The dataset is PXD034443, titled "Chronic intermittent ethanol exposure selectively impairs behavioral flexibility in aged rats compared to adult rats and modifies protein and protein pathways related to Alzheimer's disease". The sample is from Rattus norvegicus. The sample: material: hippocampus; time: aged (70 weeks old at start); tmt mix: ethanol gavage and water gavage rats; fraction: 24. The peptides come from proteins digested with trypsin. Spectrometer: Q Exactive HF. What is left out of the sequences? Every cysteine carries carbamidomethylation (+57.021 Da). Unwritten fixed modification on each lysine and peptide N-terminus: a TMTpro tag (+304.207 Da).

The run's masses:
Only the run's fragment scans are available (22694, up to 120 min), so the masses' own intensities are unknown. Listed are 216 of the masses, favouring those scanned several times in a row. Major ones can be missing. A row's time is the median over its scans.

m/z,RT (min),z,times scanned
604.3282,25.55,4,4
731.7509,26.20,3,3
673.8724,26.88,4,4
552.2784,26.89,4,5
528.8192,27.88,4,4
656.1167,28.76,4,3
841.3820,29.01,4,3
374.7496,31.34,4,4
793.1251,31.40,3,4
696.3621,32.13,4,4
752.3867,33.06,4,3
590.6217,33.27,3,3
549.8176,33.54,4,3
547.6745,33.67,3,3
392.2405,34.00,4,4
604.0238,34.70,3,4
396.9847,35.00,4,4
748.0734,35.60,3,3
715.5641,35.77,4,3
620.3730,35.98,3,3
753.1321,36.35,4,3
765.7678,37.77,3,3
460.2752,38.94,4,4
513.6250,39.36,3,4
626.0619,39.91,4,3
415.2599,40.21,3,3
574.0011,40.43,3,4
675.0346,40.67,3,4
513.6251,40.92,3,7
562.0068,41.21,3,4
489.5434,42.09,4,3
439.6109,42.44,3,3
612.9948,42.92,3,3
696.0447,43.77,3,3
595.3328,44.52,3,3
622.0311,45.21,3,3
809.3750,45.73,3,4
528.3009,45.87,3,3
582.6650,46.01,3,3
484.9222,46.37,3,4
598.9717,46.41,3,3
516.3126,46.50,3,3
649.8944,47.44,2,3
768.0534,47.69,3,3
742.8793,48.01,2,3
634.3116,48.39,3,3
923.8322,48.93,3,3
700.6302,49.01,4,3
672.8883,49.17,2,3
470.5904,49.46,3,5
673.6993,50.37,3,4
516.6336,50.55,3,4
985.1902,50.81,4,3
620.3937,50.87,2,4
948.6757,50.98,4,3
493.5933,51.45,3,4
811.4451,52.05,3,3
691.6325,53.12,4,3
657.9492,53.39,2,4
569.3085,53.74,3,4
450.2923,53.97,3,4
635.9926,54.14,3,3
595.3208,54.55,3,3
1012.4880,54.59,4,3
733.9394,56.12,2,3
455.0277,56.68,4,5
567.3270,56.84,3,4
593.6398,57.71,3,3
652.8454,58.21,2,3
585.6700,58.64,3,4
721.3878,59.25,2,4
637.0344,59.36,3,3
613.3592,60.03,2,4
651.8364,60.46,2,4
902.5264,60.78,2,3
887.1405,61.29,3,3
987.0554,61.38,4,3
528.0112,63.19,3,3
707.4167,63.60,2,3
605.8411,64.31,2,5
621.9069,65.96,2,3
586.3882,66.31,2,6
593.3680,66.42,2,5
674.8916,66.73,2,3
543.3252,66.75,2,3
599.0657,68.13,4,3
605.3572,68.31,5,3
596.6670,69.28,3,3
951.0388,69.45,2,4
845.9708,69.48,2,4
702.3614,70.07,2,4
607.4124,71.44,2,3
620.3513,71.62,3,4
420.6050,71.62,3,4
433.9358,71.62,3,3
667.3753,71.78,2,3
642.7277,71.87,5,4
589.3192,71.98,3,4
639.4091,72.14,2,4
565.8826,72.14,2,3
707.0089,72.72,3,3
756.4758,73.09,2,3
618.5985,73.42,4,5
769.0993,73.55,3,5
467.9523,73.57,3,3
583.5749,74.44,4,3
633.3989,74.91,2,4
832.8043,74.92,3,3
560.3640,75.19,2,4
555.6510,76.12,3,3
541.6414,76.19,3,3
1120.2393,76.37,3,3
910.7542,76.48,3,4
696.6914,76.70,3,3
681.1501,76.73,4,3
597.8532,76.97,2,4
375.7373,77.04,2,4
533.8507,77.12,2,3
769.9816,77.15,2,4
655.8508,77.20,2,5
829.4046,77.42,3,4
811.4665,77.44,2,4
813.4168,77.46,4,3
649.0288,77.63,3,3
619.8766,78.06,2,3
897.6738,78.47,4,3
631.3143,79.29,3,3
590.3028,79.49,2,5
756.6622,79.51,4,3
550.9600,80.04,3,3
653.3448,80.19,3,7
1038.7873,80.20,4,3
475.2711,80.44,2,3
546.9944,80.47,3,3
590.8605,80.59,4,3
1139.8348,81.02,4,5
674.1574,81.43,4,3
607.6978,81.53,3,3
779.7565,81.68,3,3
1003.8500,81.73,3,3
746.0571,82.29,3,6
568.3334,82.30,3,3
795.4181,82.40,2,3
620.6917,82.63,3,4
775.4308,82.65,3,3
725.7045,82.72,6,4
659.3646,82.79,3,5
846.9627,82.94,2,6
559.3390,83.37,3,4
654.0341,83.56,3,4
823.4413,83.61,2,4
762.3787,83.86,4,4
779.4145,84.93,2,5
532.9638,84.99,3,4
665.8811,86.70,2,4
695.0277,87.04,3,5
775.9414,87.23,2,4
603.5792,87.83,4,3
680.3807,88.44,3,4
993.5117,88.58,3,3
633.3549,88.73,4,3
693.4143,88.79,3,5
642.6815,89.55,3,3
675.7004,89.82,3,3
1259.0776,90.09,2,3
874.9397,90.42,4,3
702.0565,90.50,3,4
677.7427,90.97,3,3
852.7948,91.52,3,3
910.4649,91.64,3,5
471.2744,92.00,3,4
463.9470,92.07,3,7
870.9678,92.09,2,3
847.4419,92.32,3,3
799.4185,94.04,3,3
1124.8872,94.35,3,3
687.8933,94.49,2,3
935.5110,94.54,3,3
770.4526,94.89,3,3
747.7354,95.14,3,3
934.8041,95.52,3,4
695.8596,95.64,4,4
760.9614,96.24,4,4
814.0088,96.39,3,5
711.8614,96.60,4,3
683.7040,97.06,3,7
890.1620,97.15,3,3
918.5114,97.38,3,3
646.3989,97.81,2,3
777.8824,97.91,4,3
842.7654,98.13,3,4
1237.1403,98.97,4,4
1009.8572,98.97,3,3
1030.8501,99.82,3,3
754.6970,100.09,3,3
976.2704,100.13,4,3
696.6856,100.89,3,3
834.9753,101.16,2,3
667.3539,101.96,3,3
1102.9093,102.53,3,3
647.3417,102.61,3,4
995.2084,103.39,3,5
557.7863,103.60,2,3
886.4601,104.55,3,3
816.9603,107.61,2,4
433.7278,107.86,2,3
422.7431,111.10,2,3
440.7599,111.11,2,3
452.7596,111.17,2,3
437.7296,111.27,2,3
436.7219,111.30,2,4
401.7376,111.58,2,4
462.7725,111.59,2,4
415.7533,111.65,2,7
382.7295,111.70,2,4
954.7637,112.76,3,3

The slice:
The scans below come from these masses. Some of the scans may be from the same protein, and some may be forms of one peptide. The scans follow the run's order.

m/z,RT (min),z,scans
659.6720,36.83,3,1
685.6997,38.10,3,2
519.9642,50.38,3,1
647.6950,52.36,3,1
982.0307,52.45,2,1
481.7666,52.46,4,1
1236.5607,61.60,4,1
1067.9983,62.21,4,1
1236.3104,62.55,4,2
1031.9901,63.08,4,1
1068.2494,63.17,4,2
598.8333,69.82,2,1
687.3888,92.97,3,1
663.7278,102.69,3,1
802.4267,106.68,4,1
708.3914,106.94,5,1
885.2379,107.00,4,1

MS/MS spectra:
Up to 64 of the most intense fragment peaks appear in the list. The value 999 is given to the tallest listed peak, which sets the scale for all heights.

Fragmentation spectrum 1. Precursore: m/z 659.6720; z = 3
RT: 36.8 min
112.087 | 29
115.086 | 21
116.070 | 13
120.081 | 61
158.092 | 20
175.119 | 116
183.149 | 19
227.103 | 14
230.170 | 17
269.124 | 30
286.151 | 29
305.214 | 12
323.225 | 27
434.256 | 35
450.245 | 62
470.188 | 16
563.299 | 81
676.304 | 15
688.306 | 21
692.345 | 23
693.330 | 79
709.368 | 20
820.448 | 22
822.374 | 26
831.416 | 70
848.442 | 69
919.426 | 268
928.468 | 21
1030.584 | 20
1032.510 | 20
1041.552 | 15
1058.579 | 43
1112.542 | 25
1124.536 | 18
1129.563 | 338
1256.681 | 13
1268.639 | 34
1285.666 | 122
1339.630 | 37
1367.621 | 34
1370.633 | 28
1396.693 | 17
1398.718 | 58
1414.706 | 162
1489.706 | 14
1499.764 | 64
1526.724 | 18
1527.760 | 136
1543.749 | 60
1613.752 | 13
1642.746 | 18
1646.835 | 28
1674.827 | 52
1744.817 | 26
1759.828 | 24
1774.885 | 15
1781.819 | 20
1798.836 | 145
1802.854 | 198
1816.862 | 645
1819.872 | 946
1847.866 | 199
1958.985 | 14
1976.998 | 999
Matched peaks: y1 +R at 175.119 | y3 +FQ at 450.245 | y5 +NE at 693.330 | y6 +E at 822.374 | y7 +P at 919.426 | y8 +L at 1032.510 | y9 +P at 1129.563 | y10 +R at 1285.666 | y11 +E at 1414.706 | y12 +E at 1543.749 | b1 +E at 434.256 | b2 +E at 563.299 | b3 +E at 692.345 | b4 +R at 848.442 | b6 +PL at 1058.579 | b9 +PEN at 1398.718 | b10 +E at 1527.760 | b11 +F at 1674.827 | y1-NH3 at 158.092 | y2-NH3 at 286.151 | y5-NH3 at 676.304 | y9-NH3 at 1112.542 | y10-NH3 at 1268.639 | y11-H2O at 1396.693 | y12-NH3 at 1526.724 | b4-NH3 at 831.416 | b5-NH3 at 928.468 | b6-NH3 at 1041.552 | a4 at 820.448 | a6 at 1030.584 | a10 at 1499.764 | a11 at 1646.835 | p at 1976.998 | int PENE at 470.188 | imm. R-NH3 at 112.087 | imm. F at 120.081 | cleaved tag at 305.214
Interpretation: EEERPLPENEFQR [very strong, 99%]
Protein: Potassium voltage-gated channel subfamily A member 2 (Kcna2, P63142)

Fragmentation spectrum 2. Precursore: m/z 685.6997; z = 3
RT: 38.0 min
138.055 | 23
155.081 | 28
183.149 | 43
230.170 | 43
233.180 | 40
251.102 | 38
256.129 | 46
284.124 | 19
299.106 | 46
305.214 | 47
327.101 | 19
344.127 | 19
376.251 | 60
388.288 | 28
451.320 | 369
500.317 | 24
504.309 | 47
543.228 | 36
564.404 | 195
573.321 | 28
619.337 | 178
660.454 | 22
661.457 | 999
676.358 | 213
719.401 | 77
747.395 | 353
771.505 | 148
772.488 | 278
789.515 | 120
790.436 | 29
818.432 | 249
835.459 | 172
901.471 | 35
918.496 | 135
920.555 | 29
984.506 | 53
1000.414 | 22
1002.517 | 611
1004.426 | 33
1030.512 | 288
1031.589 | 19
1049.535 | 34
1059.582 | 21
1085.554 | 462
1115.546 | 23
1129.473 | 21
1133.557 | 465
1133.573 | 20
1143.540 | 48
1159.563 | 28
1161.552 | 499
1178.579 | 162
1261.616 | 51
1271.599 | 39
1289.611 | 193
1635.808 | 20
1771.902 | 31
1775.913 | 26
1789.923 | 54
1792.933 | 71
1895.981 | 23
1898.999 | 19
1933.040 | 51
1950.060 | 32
Matched peaks: none made
Interpretation: none found

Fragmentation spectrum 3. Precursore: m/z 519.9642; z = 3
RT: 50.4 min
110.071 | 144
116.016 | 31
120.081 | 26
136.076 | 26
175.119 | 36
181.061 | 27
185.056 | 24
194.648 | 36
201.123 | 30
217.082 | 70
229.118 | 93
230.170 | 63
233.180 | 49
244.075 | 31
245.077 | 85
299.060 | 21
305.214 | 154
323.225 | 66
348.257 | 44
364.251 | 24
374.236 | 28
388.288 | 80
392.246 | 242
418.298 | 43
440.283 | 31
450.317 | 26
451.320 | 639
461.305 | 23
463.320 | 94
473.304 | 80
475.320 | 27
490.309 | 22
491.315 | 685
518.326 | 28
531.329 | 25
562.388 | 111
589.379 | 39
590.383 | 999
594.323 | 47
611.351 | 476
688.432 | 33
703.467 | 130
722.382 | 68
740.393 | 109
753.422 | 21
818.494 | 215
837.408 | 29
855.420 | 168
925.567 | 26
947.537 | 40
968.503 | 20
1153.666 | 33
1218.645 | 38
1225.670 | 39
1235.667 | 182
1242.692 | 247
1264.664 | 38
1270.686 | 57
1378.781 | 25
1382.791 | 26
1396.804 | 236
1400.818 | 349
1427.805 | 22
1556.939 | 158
Matched peaks: y1 +K at 451.320 | y2 +C at 611.351 | y3 +E at 740.393 | y4 +D at 855.420 | y5 +I at 968.503 | b1 +S at 392.246 | b2 +V at 491.315 | b3 +V at 590.383 | b4 +I at 703.467 | b5 +D at 818.494 | b6 +E at 947.537 | y2-NH3 at 594.323 | y3-H2O at 722.382 | y4-H2O at 837.408 | b2-H2O at 473.304 | a1 at 364.251 | a2 at 463.320 | a3 at 562.388 | int ID-CO at 201.123 | int DE-CO at 217.082 | int ID at 229.118 | int DE at 245.077 | cleaved tag at 305.214
Interpretation: SVVIDECK [very strong, 99%]
Protein: Excitatory amino acid transporter 2 (Slc1a2, P31596)

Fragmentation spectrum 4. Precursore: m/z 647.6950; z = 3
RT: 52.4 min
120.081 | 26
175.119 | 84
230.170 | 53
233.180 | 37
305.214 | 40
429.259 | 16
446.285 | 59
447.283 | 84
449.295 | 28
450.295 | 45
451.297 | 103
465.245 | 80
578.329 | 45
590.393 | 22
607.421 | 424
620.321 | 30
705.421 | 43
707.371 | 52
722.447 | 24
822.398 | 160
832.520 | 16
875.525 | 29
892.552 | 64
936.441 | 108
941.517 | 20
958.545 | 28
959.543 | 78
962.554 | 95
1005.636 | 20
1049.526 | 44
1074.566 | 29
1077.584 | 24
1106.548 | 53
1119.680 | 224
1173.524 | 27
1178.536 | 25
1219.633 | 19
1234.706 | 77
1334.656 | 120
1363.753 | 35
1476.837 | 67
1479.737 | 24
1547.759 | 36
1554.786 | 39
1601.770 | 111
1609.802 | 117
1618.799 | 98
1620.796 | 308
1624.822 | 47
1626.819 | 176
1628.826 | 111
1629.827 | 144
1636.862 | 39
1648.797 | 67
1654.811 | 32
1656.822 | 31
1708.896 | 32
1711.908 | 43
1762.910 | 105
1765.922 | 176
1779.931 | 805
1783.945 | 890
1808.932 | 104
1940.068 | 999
Matched peaks: y1 +R at 175.119 | y2 +K at 607.421 | y3 +D at 722.447 | y5 +GI at 892.552 | y6 +L at 1005.636 | y7 +N at 1119.680 | y8 +D at 1234.706 | y9 +E at 1363.753 | y10 +L at 1476.837 | b1 +C at 465.245 | b2 +L at 578.329 | b3 +E at 707.371 | b4 +D at 822.398 | b5 +N at 936.441 | b6 +L at 1049.526 | b7 +G at 1106.548 | b8 +I at 1219.633 | b9 +D at 1334.656 | y2-NH3 at 590.393 | y3-NH3 at 705.421 | y5-NH3 at 875.525 | cleaved tag at 305.214
Interpretation: CLEDNLGIDKR [very strong, 99%]
Protein: Excitatory amino acid transporter 2 (Slc1a2, P31596)

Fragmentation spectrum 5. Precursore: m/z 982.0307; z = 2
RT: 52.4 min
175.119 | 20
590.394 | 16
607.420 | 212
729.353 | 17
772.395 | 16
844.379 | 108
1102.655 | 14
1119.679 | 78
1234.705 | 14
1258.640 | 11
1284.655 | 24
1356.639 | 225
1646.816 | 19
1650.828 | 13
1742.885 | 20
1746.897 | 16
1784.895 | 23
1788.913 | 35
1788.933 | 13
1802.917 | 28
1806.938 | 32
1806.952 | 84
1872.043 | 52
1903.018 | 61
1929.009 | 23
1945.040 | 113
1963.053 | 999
Matched peaks: y1 +R at 175.119 | y2 +K at 607.420 | y7 at 1119.679 | y8 +D at 1234.705 | b3 +CLE(+21.98) at 729.353 | b4 +D at 844.379 | b9 at 1356.639 | b10 +K at 1788.933 | y2-NH3 at 590.394 | y7-NH3 at 1102.655 | p at 1963.053
Interpretation: CLEDNLGIDKR with a sodium ion in place of a proton (+21.982 Da) (unlocalised) [weak, 40%]
Protein: Excitatory amino acid transporter 2 (Slc1a2, P31596), if the peptide is right

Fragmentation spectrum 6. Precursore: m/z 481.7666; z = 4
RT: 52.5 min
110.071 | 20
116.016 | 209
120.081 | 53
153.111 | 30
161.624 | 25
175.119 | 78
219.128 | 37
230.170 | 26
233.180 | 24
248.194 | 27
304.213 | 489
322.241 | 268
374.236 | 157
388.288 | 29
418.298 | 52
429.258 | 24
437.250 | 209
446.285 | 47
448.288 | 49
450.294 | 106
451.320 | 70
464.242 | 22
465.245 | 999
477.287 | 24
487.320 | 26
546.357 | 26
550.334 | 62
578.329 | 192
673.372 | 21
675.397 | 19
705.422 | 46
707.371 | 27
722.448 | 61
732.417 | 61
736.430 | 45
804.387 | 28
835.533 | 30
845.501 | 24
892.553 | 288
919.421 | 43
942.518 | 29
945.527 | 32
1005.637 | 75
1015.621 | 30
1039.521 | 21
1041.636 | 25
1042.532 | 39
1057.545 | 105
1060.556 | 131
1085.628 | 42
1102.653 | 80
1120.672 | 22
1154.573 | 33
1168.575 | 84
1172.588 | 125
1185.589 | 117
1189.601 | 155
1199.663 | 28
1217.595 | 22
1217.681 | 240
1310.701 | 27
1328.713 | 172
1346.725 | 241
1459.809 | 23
Against scan 4, this peptide measures about 17.03 Da lighter. Shared peaks include scan 4's b1, b2, b3, y1, y3, y5 and y6. Shifted by that mass: scan 4's b5 to 919.421, y7 to 1102.653, y8 to 1217.681, y9 to 1346.725, y10 to 1459.809.
Matched peaks: y1 +R at 175.119 | y2++ +K at 304.213 | y3 +D at 722.448 | y4 +I at 835.533 | y5 +G at 892.553 | y6 +L at 1005.637 | y7 +N(-17.03) at 1102.653 | y8 +D at 1217.681 | y9 +E at 1346.725 | y10 +L at 1459.809 | b1 +C at 465.245 | b2 +L at 578.329 | b3 +E at 707.371 | b5 +DN(-17.03) at 919.421 | y3-NH3 at 705.422 | y7-NH3 at 1085.628 | y8-H2O at 1199.663 | y9-H2O at 1328.713 | b4-H2O at 804.387 | a1 at 437.250 | a2 at 550.334
Interpretation: CLEDN(-17.03)LGIDKR [moderate, 75%]
Protein: Excitatory amino acid transporter 2 (Slc1a2, P31596), if the peptide is right

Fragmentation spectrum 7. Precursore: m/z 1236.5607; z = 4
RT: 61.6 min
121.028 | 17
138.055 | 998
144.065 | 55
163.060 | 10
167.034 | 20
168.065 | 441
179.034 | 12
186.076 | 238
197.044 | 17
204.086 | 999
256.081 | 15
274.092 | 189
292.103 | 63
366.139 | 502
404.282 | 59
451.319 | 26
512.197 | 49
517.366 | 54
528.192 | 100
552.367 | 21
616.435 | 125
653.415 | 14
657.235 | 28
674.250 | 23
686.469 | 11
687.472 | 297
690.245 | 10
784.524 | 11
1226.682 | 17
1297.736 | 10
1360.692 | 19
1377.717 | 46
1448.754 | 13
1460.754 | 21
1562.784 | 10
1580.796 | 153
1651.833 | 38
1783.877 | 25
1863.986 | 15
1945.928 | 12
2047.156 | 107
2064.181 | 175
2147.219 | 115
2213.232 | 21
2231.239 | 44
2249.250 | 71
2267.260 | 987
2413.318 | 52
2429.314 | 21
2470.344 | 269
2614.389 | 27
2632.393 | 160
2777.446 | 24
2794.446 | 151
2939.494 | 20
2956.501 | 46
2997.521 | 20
Matched peaks: y1 +K at 451.319 | y2 +T at 552.367 | y3 +T at 653.415 | y10 at 1377.717 | y11 +A at 1448.754 | b1 +V at 404.282 | b2 +L at 517.366 | b3 +V at 616.435 | b4 +A at 687.472 | b5 +P at 784.524 | b10 at 1297.736 | y10-NH3 at 1360.692 | HexNAc fragment at 138.055 | HexNAc fragment at 144.065 | HexNAc-2H2O at 168.065 | HexNAc-H2O at 186.076 | HexNAc at 204.086 | NeuAc-H2O at 274.092 | NeuAc at 292.103 | HexHexNAc at 366.139 | HexHexNAcFuc at 512.197 | Hex2HexNAc at 528.192 | HexHexNAcNeuAc at 657.235 | Y0 at 2064.181 | Y1 at 2267.260 | Y1+Fuc at 2413.318 | Y2 at 2470.344 | Y3 at 2632.393 | Y4 at 2794.446 | Y5 at 2956.501
Interpretation: VLVAPPSEEAN(+2878.02)TTK via the M+1 peak [strong, 90%]
Protein: Excitatory amino acid transporter 2 (Slc1a2, P31596)

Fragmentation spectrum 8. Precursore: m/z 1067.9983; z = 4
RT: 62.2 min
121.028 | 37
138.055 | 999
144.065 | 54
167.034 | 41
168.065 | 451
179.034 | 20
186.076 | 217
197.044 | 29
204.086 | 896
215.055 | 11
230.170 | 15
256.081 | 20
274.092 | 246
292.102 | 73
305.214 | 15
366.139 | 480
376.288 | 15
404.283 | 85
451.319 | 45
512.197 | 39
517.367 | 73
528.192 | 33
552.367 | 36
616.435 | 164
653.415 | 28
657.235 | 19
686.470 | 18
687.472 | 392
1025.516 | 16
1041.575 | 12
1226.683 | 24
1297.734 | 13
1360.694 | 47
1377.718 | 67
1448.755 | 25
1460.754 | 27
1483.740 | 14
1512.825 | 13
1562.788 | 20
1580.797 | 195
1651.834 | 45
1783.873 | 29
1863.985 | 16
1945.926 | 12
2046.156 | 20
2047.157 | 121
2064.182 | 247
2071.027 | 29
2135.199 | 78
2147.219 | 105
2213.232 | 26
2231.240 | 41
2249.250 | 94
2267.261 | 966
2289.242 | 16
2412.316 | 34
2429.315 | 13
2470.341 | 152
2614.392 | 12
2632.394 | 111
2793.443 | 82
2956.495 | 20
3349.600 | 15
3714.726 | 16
Matched peaks: y1 +K at 451.319 | y2 +T at 552.367 | y3 +T at 653.415 | y10 at 1377.718 | y11 +A at 1448.755 | b1 +V at 404.283 | b2 +L at 517.367 | b3 +V at 616.435 | b4 +A at 687.472 | b10 at 1297.734 | b12 +NT at 1512.825 | y10-NH3 at 1360.694 | a1 at 376.288 | HexNAc fragment at 138.055 | HexNAc fragment at 144.065 | HexNAc-2H2O at 168.065 | HexNAc-H2O at 186.076 | HexNAc at 204.086 | NeuAc-H2O at 274.092 | NeuAc at 292.102 | HexHexNAc at 366.139 | Hex2HexNAc at 528.192 | HexHexNAcNeuAc at 657.235 | Y0 at 2064.182 | Y1 at 2267.261 | Y2 at 2470.341 | Y3 at 2632.394 | Y5 at 2956.495 | cleaved tag at 305.214
Interpretation: VLVAPPSEEANTTK, glycosylated (about 2205 Da of glycan, composition uncertain) [strong, 90%]
Protein: Excitatory amino acid transporter 2 (Slc1a2, P31596)

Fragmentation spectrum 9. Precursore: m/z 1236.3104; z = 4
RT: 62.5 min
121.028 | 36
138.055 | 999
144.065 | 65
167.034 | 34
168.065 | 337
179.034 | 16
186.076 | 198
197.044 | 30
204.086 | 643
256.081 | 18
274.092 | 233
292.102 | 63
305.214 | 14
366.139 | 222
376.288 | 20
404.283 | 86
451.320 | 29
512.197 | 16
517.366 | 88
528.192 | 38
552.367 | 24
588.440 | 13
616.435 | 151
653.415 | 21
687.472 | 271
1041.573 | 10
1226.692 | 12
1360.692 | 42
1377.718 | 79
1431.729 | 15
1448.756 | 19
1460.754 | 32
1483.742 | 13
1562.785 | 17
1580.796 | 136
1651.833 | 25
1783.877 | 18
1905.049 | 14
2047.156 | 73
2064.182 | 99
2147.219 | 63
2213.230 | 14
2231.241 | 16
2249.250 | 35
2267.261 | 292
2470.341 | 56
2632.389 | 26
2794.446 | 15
Matched peaks: y1 +K at 451.320 | y2 +T at 552.367 | y3 +T at 653.415 | y10 at 1377.718 | y11 +A at 1448.756 | b1 +V at 404.283 | b2 +L at 517.366 | b3 +V at 616.435 | b4 +A at 687.472 | b9 at 1226.692 | y10-NH3 at 1360.692 | y11-NH3 at 1431.729 | a1 at 376.288 | a3 at 588.440 | HexNAc fragment at 138.055 | HexNAc fragment at 144.065 | HexNAc-2H2O at 168.065 | HexNAc-H2O at 186.076 | HexNAc at 204.086 | NeuAc-H2O at 274.092 | NeuAc at 292.102 | HexHexNAc at 366.139 | HexHexNAcFuc at 512.197 | Hex2HexNAc at 528.192 | Y0 at 2064.182 | Y1 at 2267.261 | Y2 at 2470.341 | Y3 at 2632.389 | Y4 at 2794.446 | cleaved tag at 305.214
Interpretation: VLVAPPSEEAN(+2878.02)TTK [strong, 90%]
Protein: Excitatory amino acid transporter 2 (Slc1a2, P31596)

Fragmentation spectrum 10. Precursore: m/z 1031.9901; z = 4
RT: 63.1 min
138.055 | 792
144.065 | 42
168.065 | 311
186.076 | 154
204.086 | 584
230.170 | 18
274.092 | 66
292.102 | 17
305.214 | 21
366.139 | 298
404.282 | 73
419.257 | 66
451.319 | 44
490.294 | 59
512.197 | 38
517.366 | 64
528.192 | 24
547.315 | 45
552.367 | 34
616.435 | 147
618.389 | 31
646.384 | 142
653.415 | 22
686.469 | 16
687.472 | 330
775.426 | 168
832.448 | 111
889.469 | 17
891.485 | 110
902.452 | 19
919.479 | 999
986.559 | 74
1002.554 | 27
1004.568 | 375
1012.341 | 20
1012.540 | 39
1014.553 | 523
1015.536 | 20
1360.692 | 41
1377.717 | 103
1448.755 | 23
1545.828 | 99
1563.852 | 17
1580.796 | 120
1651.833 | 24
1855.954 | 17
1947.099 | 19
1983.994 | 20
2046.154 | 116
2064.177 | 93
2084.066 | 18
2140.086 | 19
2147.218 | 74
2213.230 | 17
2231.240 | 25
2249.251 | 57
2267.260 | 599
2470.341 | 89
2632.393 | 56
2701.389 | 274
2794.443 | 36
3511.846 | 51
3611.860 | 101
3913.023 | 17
Matched peaks: y1 +K at 451.319 | y2 +T at 552.367 | y3 +T at 653.415 | y10 at 1377.717 | y11 +A at 1448.755 | b1 +V at 404.282 | b2 +L at 517.366 | b3 +V at 616.435 | b4 +A at 687.472 | y10-NH3 at 1360.692 | HexNAc fragment at 138.055 | HexNAc fragment at 144.065 | HexNAc-2H2O at 168.065 | HexNAc-H2O at 186.076 | HexNAc at 204.086 | NeuAc-H2O at 274.092 | NeuAc at 292.102 | HexHexNAc at 366.139 | HexHexNAcFuc at 512.197 | Hex2HexNAc at 528.192 | Y0 at 2064.177 | Y1 at 2267.260 | Y2 at 2470.341 | Y3 at 2632.393 | Y4 at 2794.443 | cleaved tag at 305.214
Interpretation: VLVAPPSEEAN(+2059.73)TTK via the M+1 peak [strong, 90%]
Protein: Excitatory amino acid transporter 2 (Slc1a2, P31596)

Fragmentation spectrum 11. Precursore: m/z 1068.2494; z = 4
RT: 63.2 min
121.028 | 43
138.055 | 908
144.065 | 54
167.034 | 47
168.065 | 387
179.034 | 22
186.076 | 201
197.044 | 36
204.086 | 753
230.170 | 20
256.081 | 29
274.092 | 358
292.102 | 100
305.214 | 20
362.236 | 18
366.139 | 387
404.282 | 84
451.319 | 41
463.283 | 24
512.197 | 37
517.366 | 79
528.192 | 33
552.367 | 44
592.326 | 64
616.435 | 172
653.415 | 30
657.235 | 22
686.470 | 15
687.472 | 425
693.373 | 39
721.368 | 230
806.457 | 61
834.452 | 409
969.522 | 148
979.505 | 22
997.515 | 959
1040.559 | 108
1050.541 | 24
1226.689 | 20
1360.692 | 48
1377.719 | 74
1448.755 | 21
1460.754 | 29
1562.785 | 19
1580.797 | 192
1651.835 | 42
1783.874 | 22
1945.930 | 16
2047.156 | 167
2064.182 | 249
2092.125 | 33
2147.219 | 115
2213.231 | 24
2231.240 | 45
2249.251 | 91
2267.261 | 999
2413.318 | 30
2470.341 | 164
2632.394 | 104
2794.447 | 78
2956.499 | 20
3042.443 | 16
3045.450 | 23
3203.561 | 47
Matched peaks: y1 +K at 451.319 | y2 +T at 552.367 | y3 +T at 653.415 | y10 at 1377.719 | y11 +A at 1448.755 | b1 +V at 404.282 | b2 +L at 517.366 | b3 +V at 616.435 | b4 +A at 687.472 | b9 at 1226.689 | y10-NH3 at 1360.692 | HexNAc fragment at 138.055 | HexNAc fragment at 144.065 | HexNAc-2H2O at 168.065 | HexNAc-H2O at 186.076 | HexNAc at 204.086 | NeuAc-H2O at 274.092 | NeuAc at 292.102 | HexHexNAc at 366.139 | HexHexNAcFuc at 512.197 | Hex2HexNAc at 528.192 | HexHexNAcNeuAc at 657.235 | Y0 at 2064.182 | Y1 at 2267.261 | Y1+Fuc at 2413.318 | Y2 at 2470.341 | Y3 at 2632.394 | Y4 at 2794.447 | Y5 at 2956.499 | cleaved tag at 305.214
Interpretation: VLVAPPSEEANTTK with an N-glycan of about 2206 Da, composition not settled [strong, 90%]
Protein: Excitatory amino acid transporter 2 (Slc1a2, P31596)

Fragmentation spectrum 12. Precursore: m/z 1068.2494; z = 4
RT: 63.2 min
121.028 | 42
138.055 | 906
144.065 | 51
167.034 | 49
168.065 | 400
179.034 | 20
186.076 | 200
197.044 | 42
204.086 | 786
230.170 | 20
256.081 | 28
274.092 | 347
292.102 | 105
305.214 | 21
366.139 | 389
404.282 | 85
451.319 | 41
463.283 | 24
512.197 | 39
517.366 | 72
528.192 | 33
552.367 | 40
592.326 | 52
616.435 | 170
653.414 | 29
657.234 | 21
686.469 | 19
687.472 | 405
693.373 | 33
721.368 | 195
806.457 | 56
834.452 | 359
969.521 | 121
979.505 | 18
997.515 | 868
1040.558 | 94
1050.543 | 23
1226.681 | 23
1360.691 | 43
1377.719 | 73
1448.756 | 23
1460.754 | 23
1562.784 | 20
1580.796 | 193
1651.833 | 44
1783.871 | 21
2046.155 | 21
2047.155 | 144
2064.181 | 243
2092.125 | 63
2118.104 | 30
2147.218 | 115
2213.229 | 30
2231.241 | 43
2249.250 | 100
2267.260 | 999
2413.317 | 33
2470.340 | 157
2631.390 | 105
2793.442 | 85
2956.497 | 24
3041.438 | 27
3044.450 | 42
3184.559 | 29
Matched peaks: y1 +K at 451.319 | y2 +T at 552.367 | y3 +T at 653.414 | y10 at 1377.719 | y11 +A at 1448.756 | b1 +V at 404.282 | b2 +L at 517.366 | b3 +V at 616.435 | b4 +A at 687.472 | y10-NH3 at 1360.691 | HexNAc fragment at 138.055 | HexNAc fragment at 144.065 | HexNAc-2H2O at 168.065 | HexNAc-H2O at 186.076 | HexNAc at 204.086 | NeuAc-H2O at 274.092 | NeuAc at 292.102 | HexHexNAc at 366.139 | HexHexNAcFuc at 512.197 | Hex2HexNAc at 528.192 | HexHexNAcNeuAc at 657.234 | Y0 at 2064.181 | Y1 at 2267.260 | Y1+Fuc at 2413.317 | Y2 at 2470.340 | Y5 at 2956.497 | cleaved tag at 305.214
Interpretation: VLVAPPSEEANTTK, glycosylated (about 2206 Da of glycan, composition uncertain) [strong, 90%]
Protein: Excitatory amino acid transporter 2 (Slc1a2, P31596)

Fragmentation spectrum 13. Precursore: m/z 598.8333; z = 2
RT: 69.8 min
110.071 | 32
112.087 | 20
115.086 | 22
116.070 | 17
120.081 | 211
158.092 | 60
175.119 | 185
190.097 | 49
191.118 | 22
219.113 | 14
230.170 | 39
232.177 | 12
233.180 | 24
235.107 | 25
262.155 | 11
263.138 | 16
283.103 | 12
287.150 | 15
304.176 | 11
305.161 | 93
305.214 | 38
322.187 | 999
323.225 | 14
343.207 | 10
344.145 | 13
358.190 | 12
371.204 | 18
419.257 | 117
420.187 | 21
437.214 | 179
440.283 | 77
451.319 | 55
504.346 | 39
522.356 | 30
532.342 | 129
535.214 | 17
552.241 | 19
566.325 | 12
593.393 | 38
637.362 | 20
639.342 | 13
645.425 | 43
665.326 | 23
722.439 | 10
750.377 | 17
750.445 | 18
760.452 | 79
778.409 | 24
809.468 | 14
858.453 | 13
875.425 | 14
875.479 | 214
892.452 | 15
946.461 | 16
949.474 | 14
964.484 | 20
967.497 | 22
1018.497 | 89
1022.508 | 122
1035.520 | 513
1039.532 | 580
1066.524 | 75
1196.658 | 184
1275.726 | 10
Matched peaks: y1 +R at 175.119 | y2 +F at 322.187 | y3 +D at 437.214 | y4 +D at 552.241 | y5 +L at 665.326 | y6 +I at 778.409 | b1 +N at 419.257 | b2 +I at 532.342 | b3 +L at 645.425 | b4 +D at 760.452 | b5 +D at 875.479 | y1-NH3 at 158.092 | y2-H2O at 304.176 | y2-NH3 at 305.161 | y3-NH3 at 420.187 | y4-NH3 at 535.214 | b5-NH3 at 858.453 | a2 at 504.346 | p at 1196.658 | int LDD at 344.145 | imm. R-NH3 at 112.087 | imm. F at 120.081 | cleaved tag at 305.214
Interpretation: NILDDFR [very strong, 99%]
Protein: dolichyl-diphosphooligosaccharide--protein glycotransferase (Stt3b, A0ABK0L9F4)

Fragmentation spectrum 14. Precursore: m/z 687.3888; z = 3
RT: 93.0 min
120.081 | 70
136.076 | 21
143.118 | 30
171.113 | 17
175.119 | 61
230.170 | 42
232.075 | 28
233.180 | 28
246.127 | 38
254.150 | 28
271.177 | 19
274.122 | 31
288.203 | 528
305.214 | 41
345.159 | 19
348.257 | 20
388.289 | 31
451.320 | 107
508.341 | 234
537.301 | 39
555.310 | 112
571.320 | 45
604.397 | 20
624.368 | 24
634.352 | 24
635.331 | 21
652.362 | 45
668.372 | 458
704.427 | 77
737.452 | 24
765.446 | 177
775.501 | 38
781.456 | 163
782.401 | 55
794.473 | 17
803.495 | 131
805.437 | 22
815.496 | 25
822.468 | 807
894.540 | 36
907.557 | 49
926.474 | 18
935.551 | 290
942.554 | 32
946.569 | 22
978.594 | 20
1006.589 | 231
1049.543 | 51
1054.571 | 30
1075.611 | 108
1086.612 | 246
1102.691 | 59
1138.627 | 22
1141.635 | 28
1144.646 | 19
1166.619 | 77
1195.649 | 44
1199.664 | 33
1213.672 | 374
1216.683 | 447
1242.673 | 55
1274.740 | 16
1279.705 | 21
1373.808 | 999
Matched peaks: y1 +K at 451.320 | y2 +G at 508.341 | y3 +C at 668.372 | y4 +I at 781.456 | y5 +L at 894.540 | y6 +C at 1054.571 | b2 +YS at 555.310 | b3 +P at 652.362 | b4 +L at 765.446 | b5 +G at 822.468 | b6 +I at 935.551 | b7 +A at 1006.589 | b8 +C at 1166.619 | b9 +L at 1279.705 | b2-H2O at 537.301 | b3-H2O at 634.352 | a3 at 624.368 | a4 at 737.452 | a5 at 794.473 | a6 at 907.557 | a7 at 978.594 | a8 at 1138.627 | int LG-CO at 143.118 | int LG at 171.113 | int AC at 232.075 | int CL-CO at 246.127 | int CL at 274.122 | int IAC at 345.159 | imm. Y at 136.076 | cleaved tag at 305.214
Interpretation: YSPLGIACLICGK [very strong, 99%]
Protein: Excitatory amino acid transporter 2 (Slc1a2, P31596)

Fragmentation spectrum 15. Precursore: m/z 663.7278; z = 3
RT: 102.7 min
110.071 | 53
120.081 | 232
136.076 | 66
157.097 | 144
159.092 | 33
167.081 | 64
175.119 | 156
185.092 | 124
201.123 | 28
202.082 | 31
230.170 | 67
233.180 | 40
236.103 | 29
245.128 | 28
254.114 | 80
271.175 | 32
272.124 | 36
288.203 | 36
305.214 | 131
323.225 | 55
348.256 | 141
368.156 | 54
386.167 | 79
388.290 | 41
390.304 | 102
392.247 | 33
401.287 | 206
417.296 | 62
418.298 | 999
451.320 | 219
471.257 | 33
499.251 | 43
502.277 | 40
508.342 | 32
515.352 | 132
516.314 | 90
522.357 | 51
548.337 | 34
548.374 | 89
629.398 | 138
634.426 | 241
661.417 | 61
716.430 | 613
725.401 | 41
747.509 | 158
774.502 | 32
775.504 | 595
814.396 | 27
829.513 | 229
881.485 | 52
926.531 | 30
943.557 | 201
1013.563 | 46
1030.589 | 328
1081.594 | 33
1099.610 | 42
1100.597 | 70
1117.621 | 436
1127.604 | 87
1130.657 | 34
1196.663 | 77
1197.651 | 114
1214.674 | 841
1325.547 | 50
Matched peaks: y1 +R at 175.119 | y2 +L at 288.203 | y3 +I at 401.287 | y4 +D at 516.314 | y5 +L at 629.398 | y6 +S at 716.430 | y7 +L at 829.513 | y8 +N at 943.557 | y9 +S at 1030.589 | y10 +S at 1117.621 | y11 +P at 1214.674 | b1 +L at 418.298 | b2 +P at 515.352 | b4 +FL at 775.504 | y2-NH3 at 271.175 | y8-NH3 at 926.531 | y9-NH3 at 1013.563 | y10-H2O at 1099.610 | y10-NH3 at 1100.597 | y11-H2O at 1196.663 | y11-NH3 at 1197.651 | a1 at 390.304 | a3 at 634.426 | a4 at 747.509 | int PS-CO at 157.097 | int PS-H2O at 167.081 | int PS at 185.092 | int LS at 201.123 | int SN at 202.082 | int PF at 245.128 | int PSS-H2O at 254.114 | int PSS at 272.124 | int PSSN at 386.167 | int PSSNL at 499.251 | imm. F at 120.081 | cleaved tag at 305.214
Interpretation: LPFLPSSNLSLDILR [very strong, 99%]
Protein: Proteasome maturation protein (Pomp, M0RBE4)

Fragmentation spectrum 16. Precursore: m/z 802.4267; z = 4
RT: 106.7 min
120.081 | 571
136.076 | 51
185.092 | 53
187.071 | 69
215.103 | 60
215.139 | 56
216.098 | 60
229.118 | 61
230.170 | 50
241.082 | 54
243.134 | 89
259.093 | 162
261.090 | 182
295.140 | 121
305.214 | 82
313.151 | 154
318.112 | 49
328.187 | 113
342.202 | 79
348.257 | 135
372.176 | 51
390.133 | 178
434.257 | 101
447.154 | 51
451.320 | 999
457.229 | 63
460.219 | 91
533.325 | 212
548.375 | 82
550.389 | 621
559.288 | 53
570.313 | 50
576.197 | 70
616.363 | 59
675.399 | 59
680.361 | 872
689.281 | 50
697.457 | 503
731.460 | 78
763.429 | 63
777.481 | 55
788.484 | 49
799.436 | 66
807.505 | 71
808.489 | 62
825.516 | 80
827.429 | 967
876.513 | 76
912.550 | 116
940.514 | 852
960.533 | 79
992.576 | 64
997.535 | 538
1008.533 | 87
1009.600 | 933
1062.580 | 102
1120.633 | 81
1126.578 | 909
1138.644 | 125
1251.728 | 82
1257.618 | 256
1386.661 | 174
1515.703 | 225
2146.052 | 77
Matched peaks: y1 +K at 451.320 | y2 +V at 550.389 | y3 +F at 697.457 | y4 +Q at 825.516 | y5 +S at 912.550 | y6 +P at 1009.600 | y7 +E at 1138.644 | y8 +I at 1251.728 | b1 +E at 434.257 | b2 +V at 533.325 | b3 +M(+15.99) at 680.361 | b4 +F at 827.429 | b5 +L at 940.514 | b6 +G at 997.535 | b7 +E at 1126.578 | b8 +M at 1257.618 | b9 +E at 1386.661 | b10 +E at 1515.703 | y4-H2O at 807.505 | y4-NH3 at 808.489 | y6-NH3 at 992.576 | y7-H2O at 1120.633 | b3-CH4SO at 616.363 | b4-CH4SO at 763.429 | b5-CH4SO at 876.513 | b7-CH4SO at 1062.580 | a4 at 799.436 | int PS at 185.092 | int GE at 187.071 | int DV at 215.103 | int EI-CO at 215.139 | int SQ at 216.098 | int LD at 229.118 | int EE-H2O at 241.082 | int EI at 243.134 | int EE at 259.093 | int EM at 261.090 | int PSQ-H2O at 295.140 | int PSQ at 313.151 | int GEM at 318.112 | int LDV at 328.187 | int ILD at 342.202 | int EEI at 372.176 | int EME at 390.133 | int GEME at 447.154 | int DVIE at 457.229 | int PSQF at 460.219 | int PSQFV at 559.288 | imm. F at 120.081 | cleaved tag at 305.214
Interpretation: EVM(+15.99)FLGEMEEILDVIEPSQFVK [very strong, 99%]
Protein: Serine/threonine-protein phosphatase 2A 56 kDa regulatory subunit beta isoform (Ppp2r5b, Q80W83)

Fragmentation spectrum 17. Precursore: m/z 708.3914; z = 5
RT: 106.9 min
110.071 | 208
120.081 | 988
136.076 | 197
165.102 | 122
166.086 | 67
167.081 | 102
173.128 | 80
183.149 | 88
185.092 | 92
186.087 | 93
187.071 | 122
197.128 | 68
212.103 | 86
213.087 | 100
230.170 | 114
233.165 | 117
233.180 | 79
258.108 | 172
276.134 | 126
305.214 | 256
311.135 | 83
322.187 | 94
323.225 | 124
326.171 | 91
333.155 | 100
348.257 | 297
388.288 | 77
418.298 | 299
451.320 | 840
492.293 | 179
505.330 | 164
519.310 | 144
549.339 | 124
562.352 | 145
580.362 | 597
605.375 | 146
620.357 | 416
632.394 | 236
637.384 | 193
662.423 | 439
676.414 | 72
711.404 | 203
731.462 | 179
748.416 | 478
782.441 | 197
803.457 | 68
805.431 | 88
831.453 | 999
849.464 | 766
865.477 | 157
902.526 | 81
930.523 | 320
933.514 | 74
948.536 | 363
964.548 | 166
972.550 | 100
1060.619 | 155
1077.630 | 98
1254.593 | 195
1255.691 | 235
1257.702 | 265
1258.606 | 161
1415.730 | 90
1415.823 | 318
Matched peaks: y1 +K at 451.320 | y2 +E at 580.362 | y3 +M at 711.404 | y4 +A at 782.441 | b1 +L at 418.298 | b2 +S at 505.330 | b3 +D at 620.357 | b4 +Q at 748.416 | b5 +T at 849.464 | b6 +V at 948.536 | b22++ at 1255.691 | y2-H2O at 562.352 | y5-CH4SO at 865.477 | y6-CH4SO at 964.548 | y7-CH4SO at 1077.630 | b5-H2O at 831.453 | b6-H2O at 930.523 | int QG at 186.087 | int GE at 187.071 | int AGE at 258.108 | int FQ at 276.134 | int IAH at 322.187 | int FQG at 333.155 | imm. H at 110.071 | imm. F at 120.081 | cleaved tag at 305.214
Interpretation: LSDQTVLFQGAGEAALGIAHLIVM(+15.99)AMEK [strong, 90%]
Protein: NADP-dependent malic enzyme (Me1, P13697)

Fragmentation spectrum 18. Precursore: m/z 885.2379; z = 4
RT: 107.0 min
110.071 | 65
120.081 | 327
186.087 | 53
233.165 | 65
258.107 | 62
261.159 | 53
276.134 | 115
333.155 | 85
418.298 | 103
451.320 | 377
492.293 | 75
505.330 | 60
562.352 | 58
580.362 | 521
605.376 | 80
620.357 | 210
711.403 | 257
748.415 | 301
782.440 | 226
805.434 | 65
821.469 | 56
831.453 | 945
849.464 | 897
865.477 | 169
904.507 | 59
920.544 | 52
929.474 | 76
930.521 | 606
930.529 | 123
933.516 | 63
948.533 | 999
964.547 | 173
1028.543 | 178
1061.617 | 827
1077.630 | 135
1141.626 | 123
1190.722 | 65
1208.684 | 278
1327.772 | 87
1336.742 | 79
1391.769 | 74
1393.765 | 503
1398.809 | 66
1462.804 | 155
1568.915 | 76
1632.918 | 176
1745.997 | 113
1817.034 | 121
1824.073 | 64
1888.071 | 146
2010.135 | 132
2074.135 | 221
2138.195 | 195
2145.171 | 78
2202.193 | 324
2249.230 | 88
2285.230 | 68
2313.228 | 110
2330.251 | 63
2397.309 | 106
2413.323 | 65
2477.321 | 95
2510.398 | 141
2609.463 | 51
The same neutral mass as scan 17, in a different charge state and at about the same time. The peaks in common include scan 17's b3, b4, b5, b6, y1, y2, y3 and y4.
Matched peaks: y1 +K at 451.320 | y2 +E at 580.362 | y3 +M at 711.403 | y4 +A at 782.440 | y5 +M(+15.99) at 929.474 | y6 +V at 1028.543 | y7 +I at 1141.626 | y9 +HL at 1391.769 | y10 +A at 1462.804 | y12 +GI at 1632.918 | y13 +L at 1745.997 | y14 +A at 1817.034 | y15 +A at 1888.071 | y17 +GE at 2074.135 | y18 +A at 2145.171 | y19 +G at 2202.193 | y20 +Q at 2330.251 | y21 +F at 2477.321 | b1 +L at 418.298 | b2 +S at 505.330 | b3 +D at 620.357 | b4 +Q at 748.415 | b5 +T at 849.464 | b6 +V at 948.533 | b7 +L at 1061.617 | b8 +F at 1208.684 | b9 +Q at 1336.742 | b10 +G at 1393.765 | b21 at 2397.309 | b22 +I at 2510.398 | b23 +V at 2609.463 | y2-H2O at 562.352 | y5-CH4SO at 865.477 | y6-CH4SO at 964.547 | y7-CH4SO at 1077.630 | y9-CH4SO at 1327.772 | y10-CH4SO at 1398.809 | y12-CH4SO at 1568.915 | y15-CH4SO at 1824.073 | y17-CH4SO at 2010.135 | y19-CH4SO at 2138.195 | y20-NH3 at 2313.228 | y21-CH4SO at 2413.323 | b5-H2O at 831.453 | b6-H2O at 930.521 | a5 at 821.469 | int QG at 186.087 | int LF-CO at 233.165 | int AGE at 258.107 | int LF at 261.159 | int FQ at 276.134 | int FQG at 333.155 | imm. H at 110.071 | imm. F at 120.081
Interpretation: LSDQTVLFQGAGEAALGIAHLIVM(+15.99)AMEK [very strong, 99%]
Protein: NADP-dependent malic enzyme (Me1, P13697)

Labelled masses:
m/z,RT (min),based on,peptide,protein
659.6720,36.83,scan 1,EEERPLPENEFQR,Kcna2
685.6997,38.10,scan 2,unknown,-
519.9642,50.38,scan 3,SVVIDECK,Slc1a2
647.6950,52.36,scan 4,CLEDNLGIDKR,Slc1a2
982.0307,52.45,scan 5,CLEDNLGIDKR with a sodium ion in place of a proton (+21.982 Da); the site is not settled (only a guess),"Slc1a2, if the peptide is right"
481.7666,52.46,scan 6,CLEDN(-17.03)LGIDKR (uncertain),"Slc1a2, if the peptide is right"
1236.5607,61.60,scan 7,VLVAPPSEEAN(+2878.02)TTK via the M+1 peak,Slc1a2
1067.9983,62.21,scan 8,"VLVAPPSEEANTTK, glycosylated (about 2205 Da of glycan, composition uncertain)",Slc1a2
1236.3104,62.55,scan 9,VLVAPPSEEAN(+2878.02)TTK,Slc1a2
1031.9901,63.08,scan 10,VLVAPPSEEAN(+2059.73)TTK via the M+1 peak,Slc1a2
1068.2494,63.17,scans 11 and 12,"VLVAPPSEEANTTK with an N-glycan of about 2206 Da, composition not settled",Slc1a2
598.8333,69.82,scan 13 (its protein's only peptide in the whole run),NILDDFR,Stt3b (rests on one peptide)
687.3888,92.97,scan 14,YSPLGIACLICGK,Slc1a2
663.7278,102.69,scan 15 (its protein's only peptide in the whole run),LPFLPSSNLSLDILR,Pomp (rests on one peptide)
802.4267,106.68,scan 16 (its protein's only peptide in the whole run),EVM(+15.99)FLGEMEEILDVIEPSQFVK,Ppp2r5b (rests on one peptide)
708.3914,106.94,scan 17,LSDQTVLFQGAGEAALGIAHLIVM(+15.99)AMEK,Me1
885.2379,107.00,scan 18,LSDQTVLFQGAGEAALGIAHLIVM(+15.99)AMEK,Me1

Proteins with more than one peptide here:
- Scans 3, 4, 7, 8, 9, 10, 11, 12 and 14: 4 peptides of Excitatory amino acid transporter 2 (Slc1a2, P31596). These scans cover residues 195-208, 286-298, 373-383 and 543-550 of its 573 residues. Scans 5 and 6 may belong here too.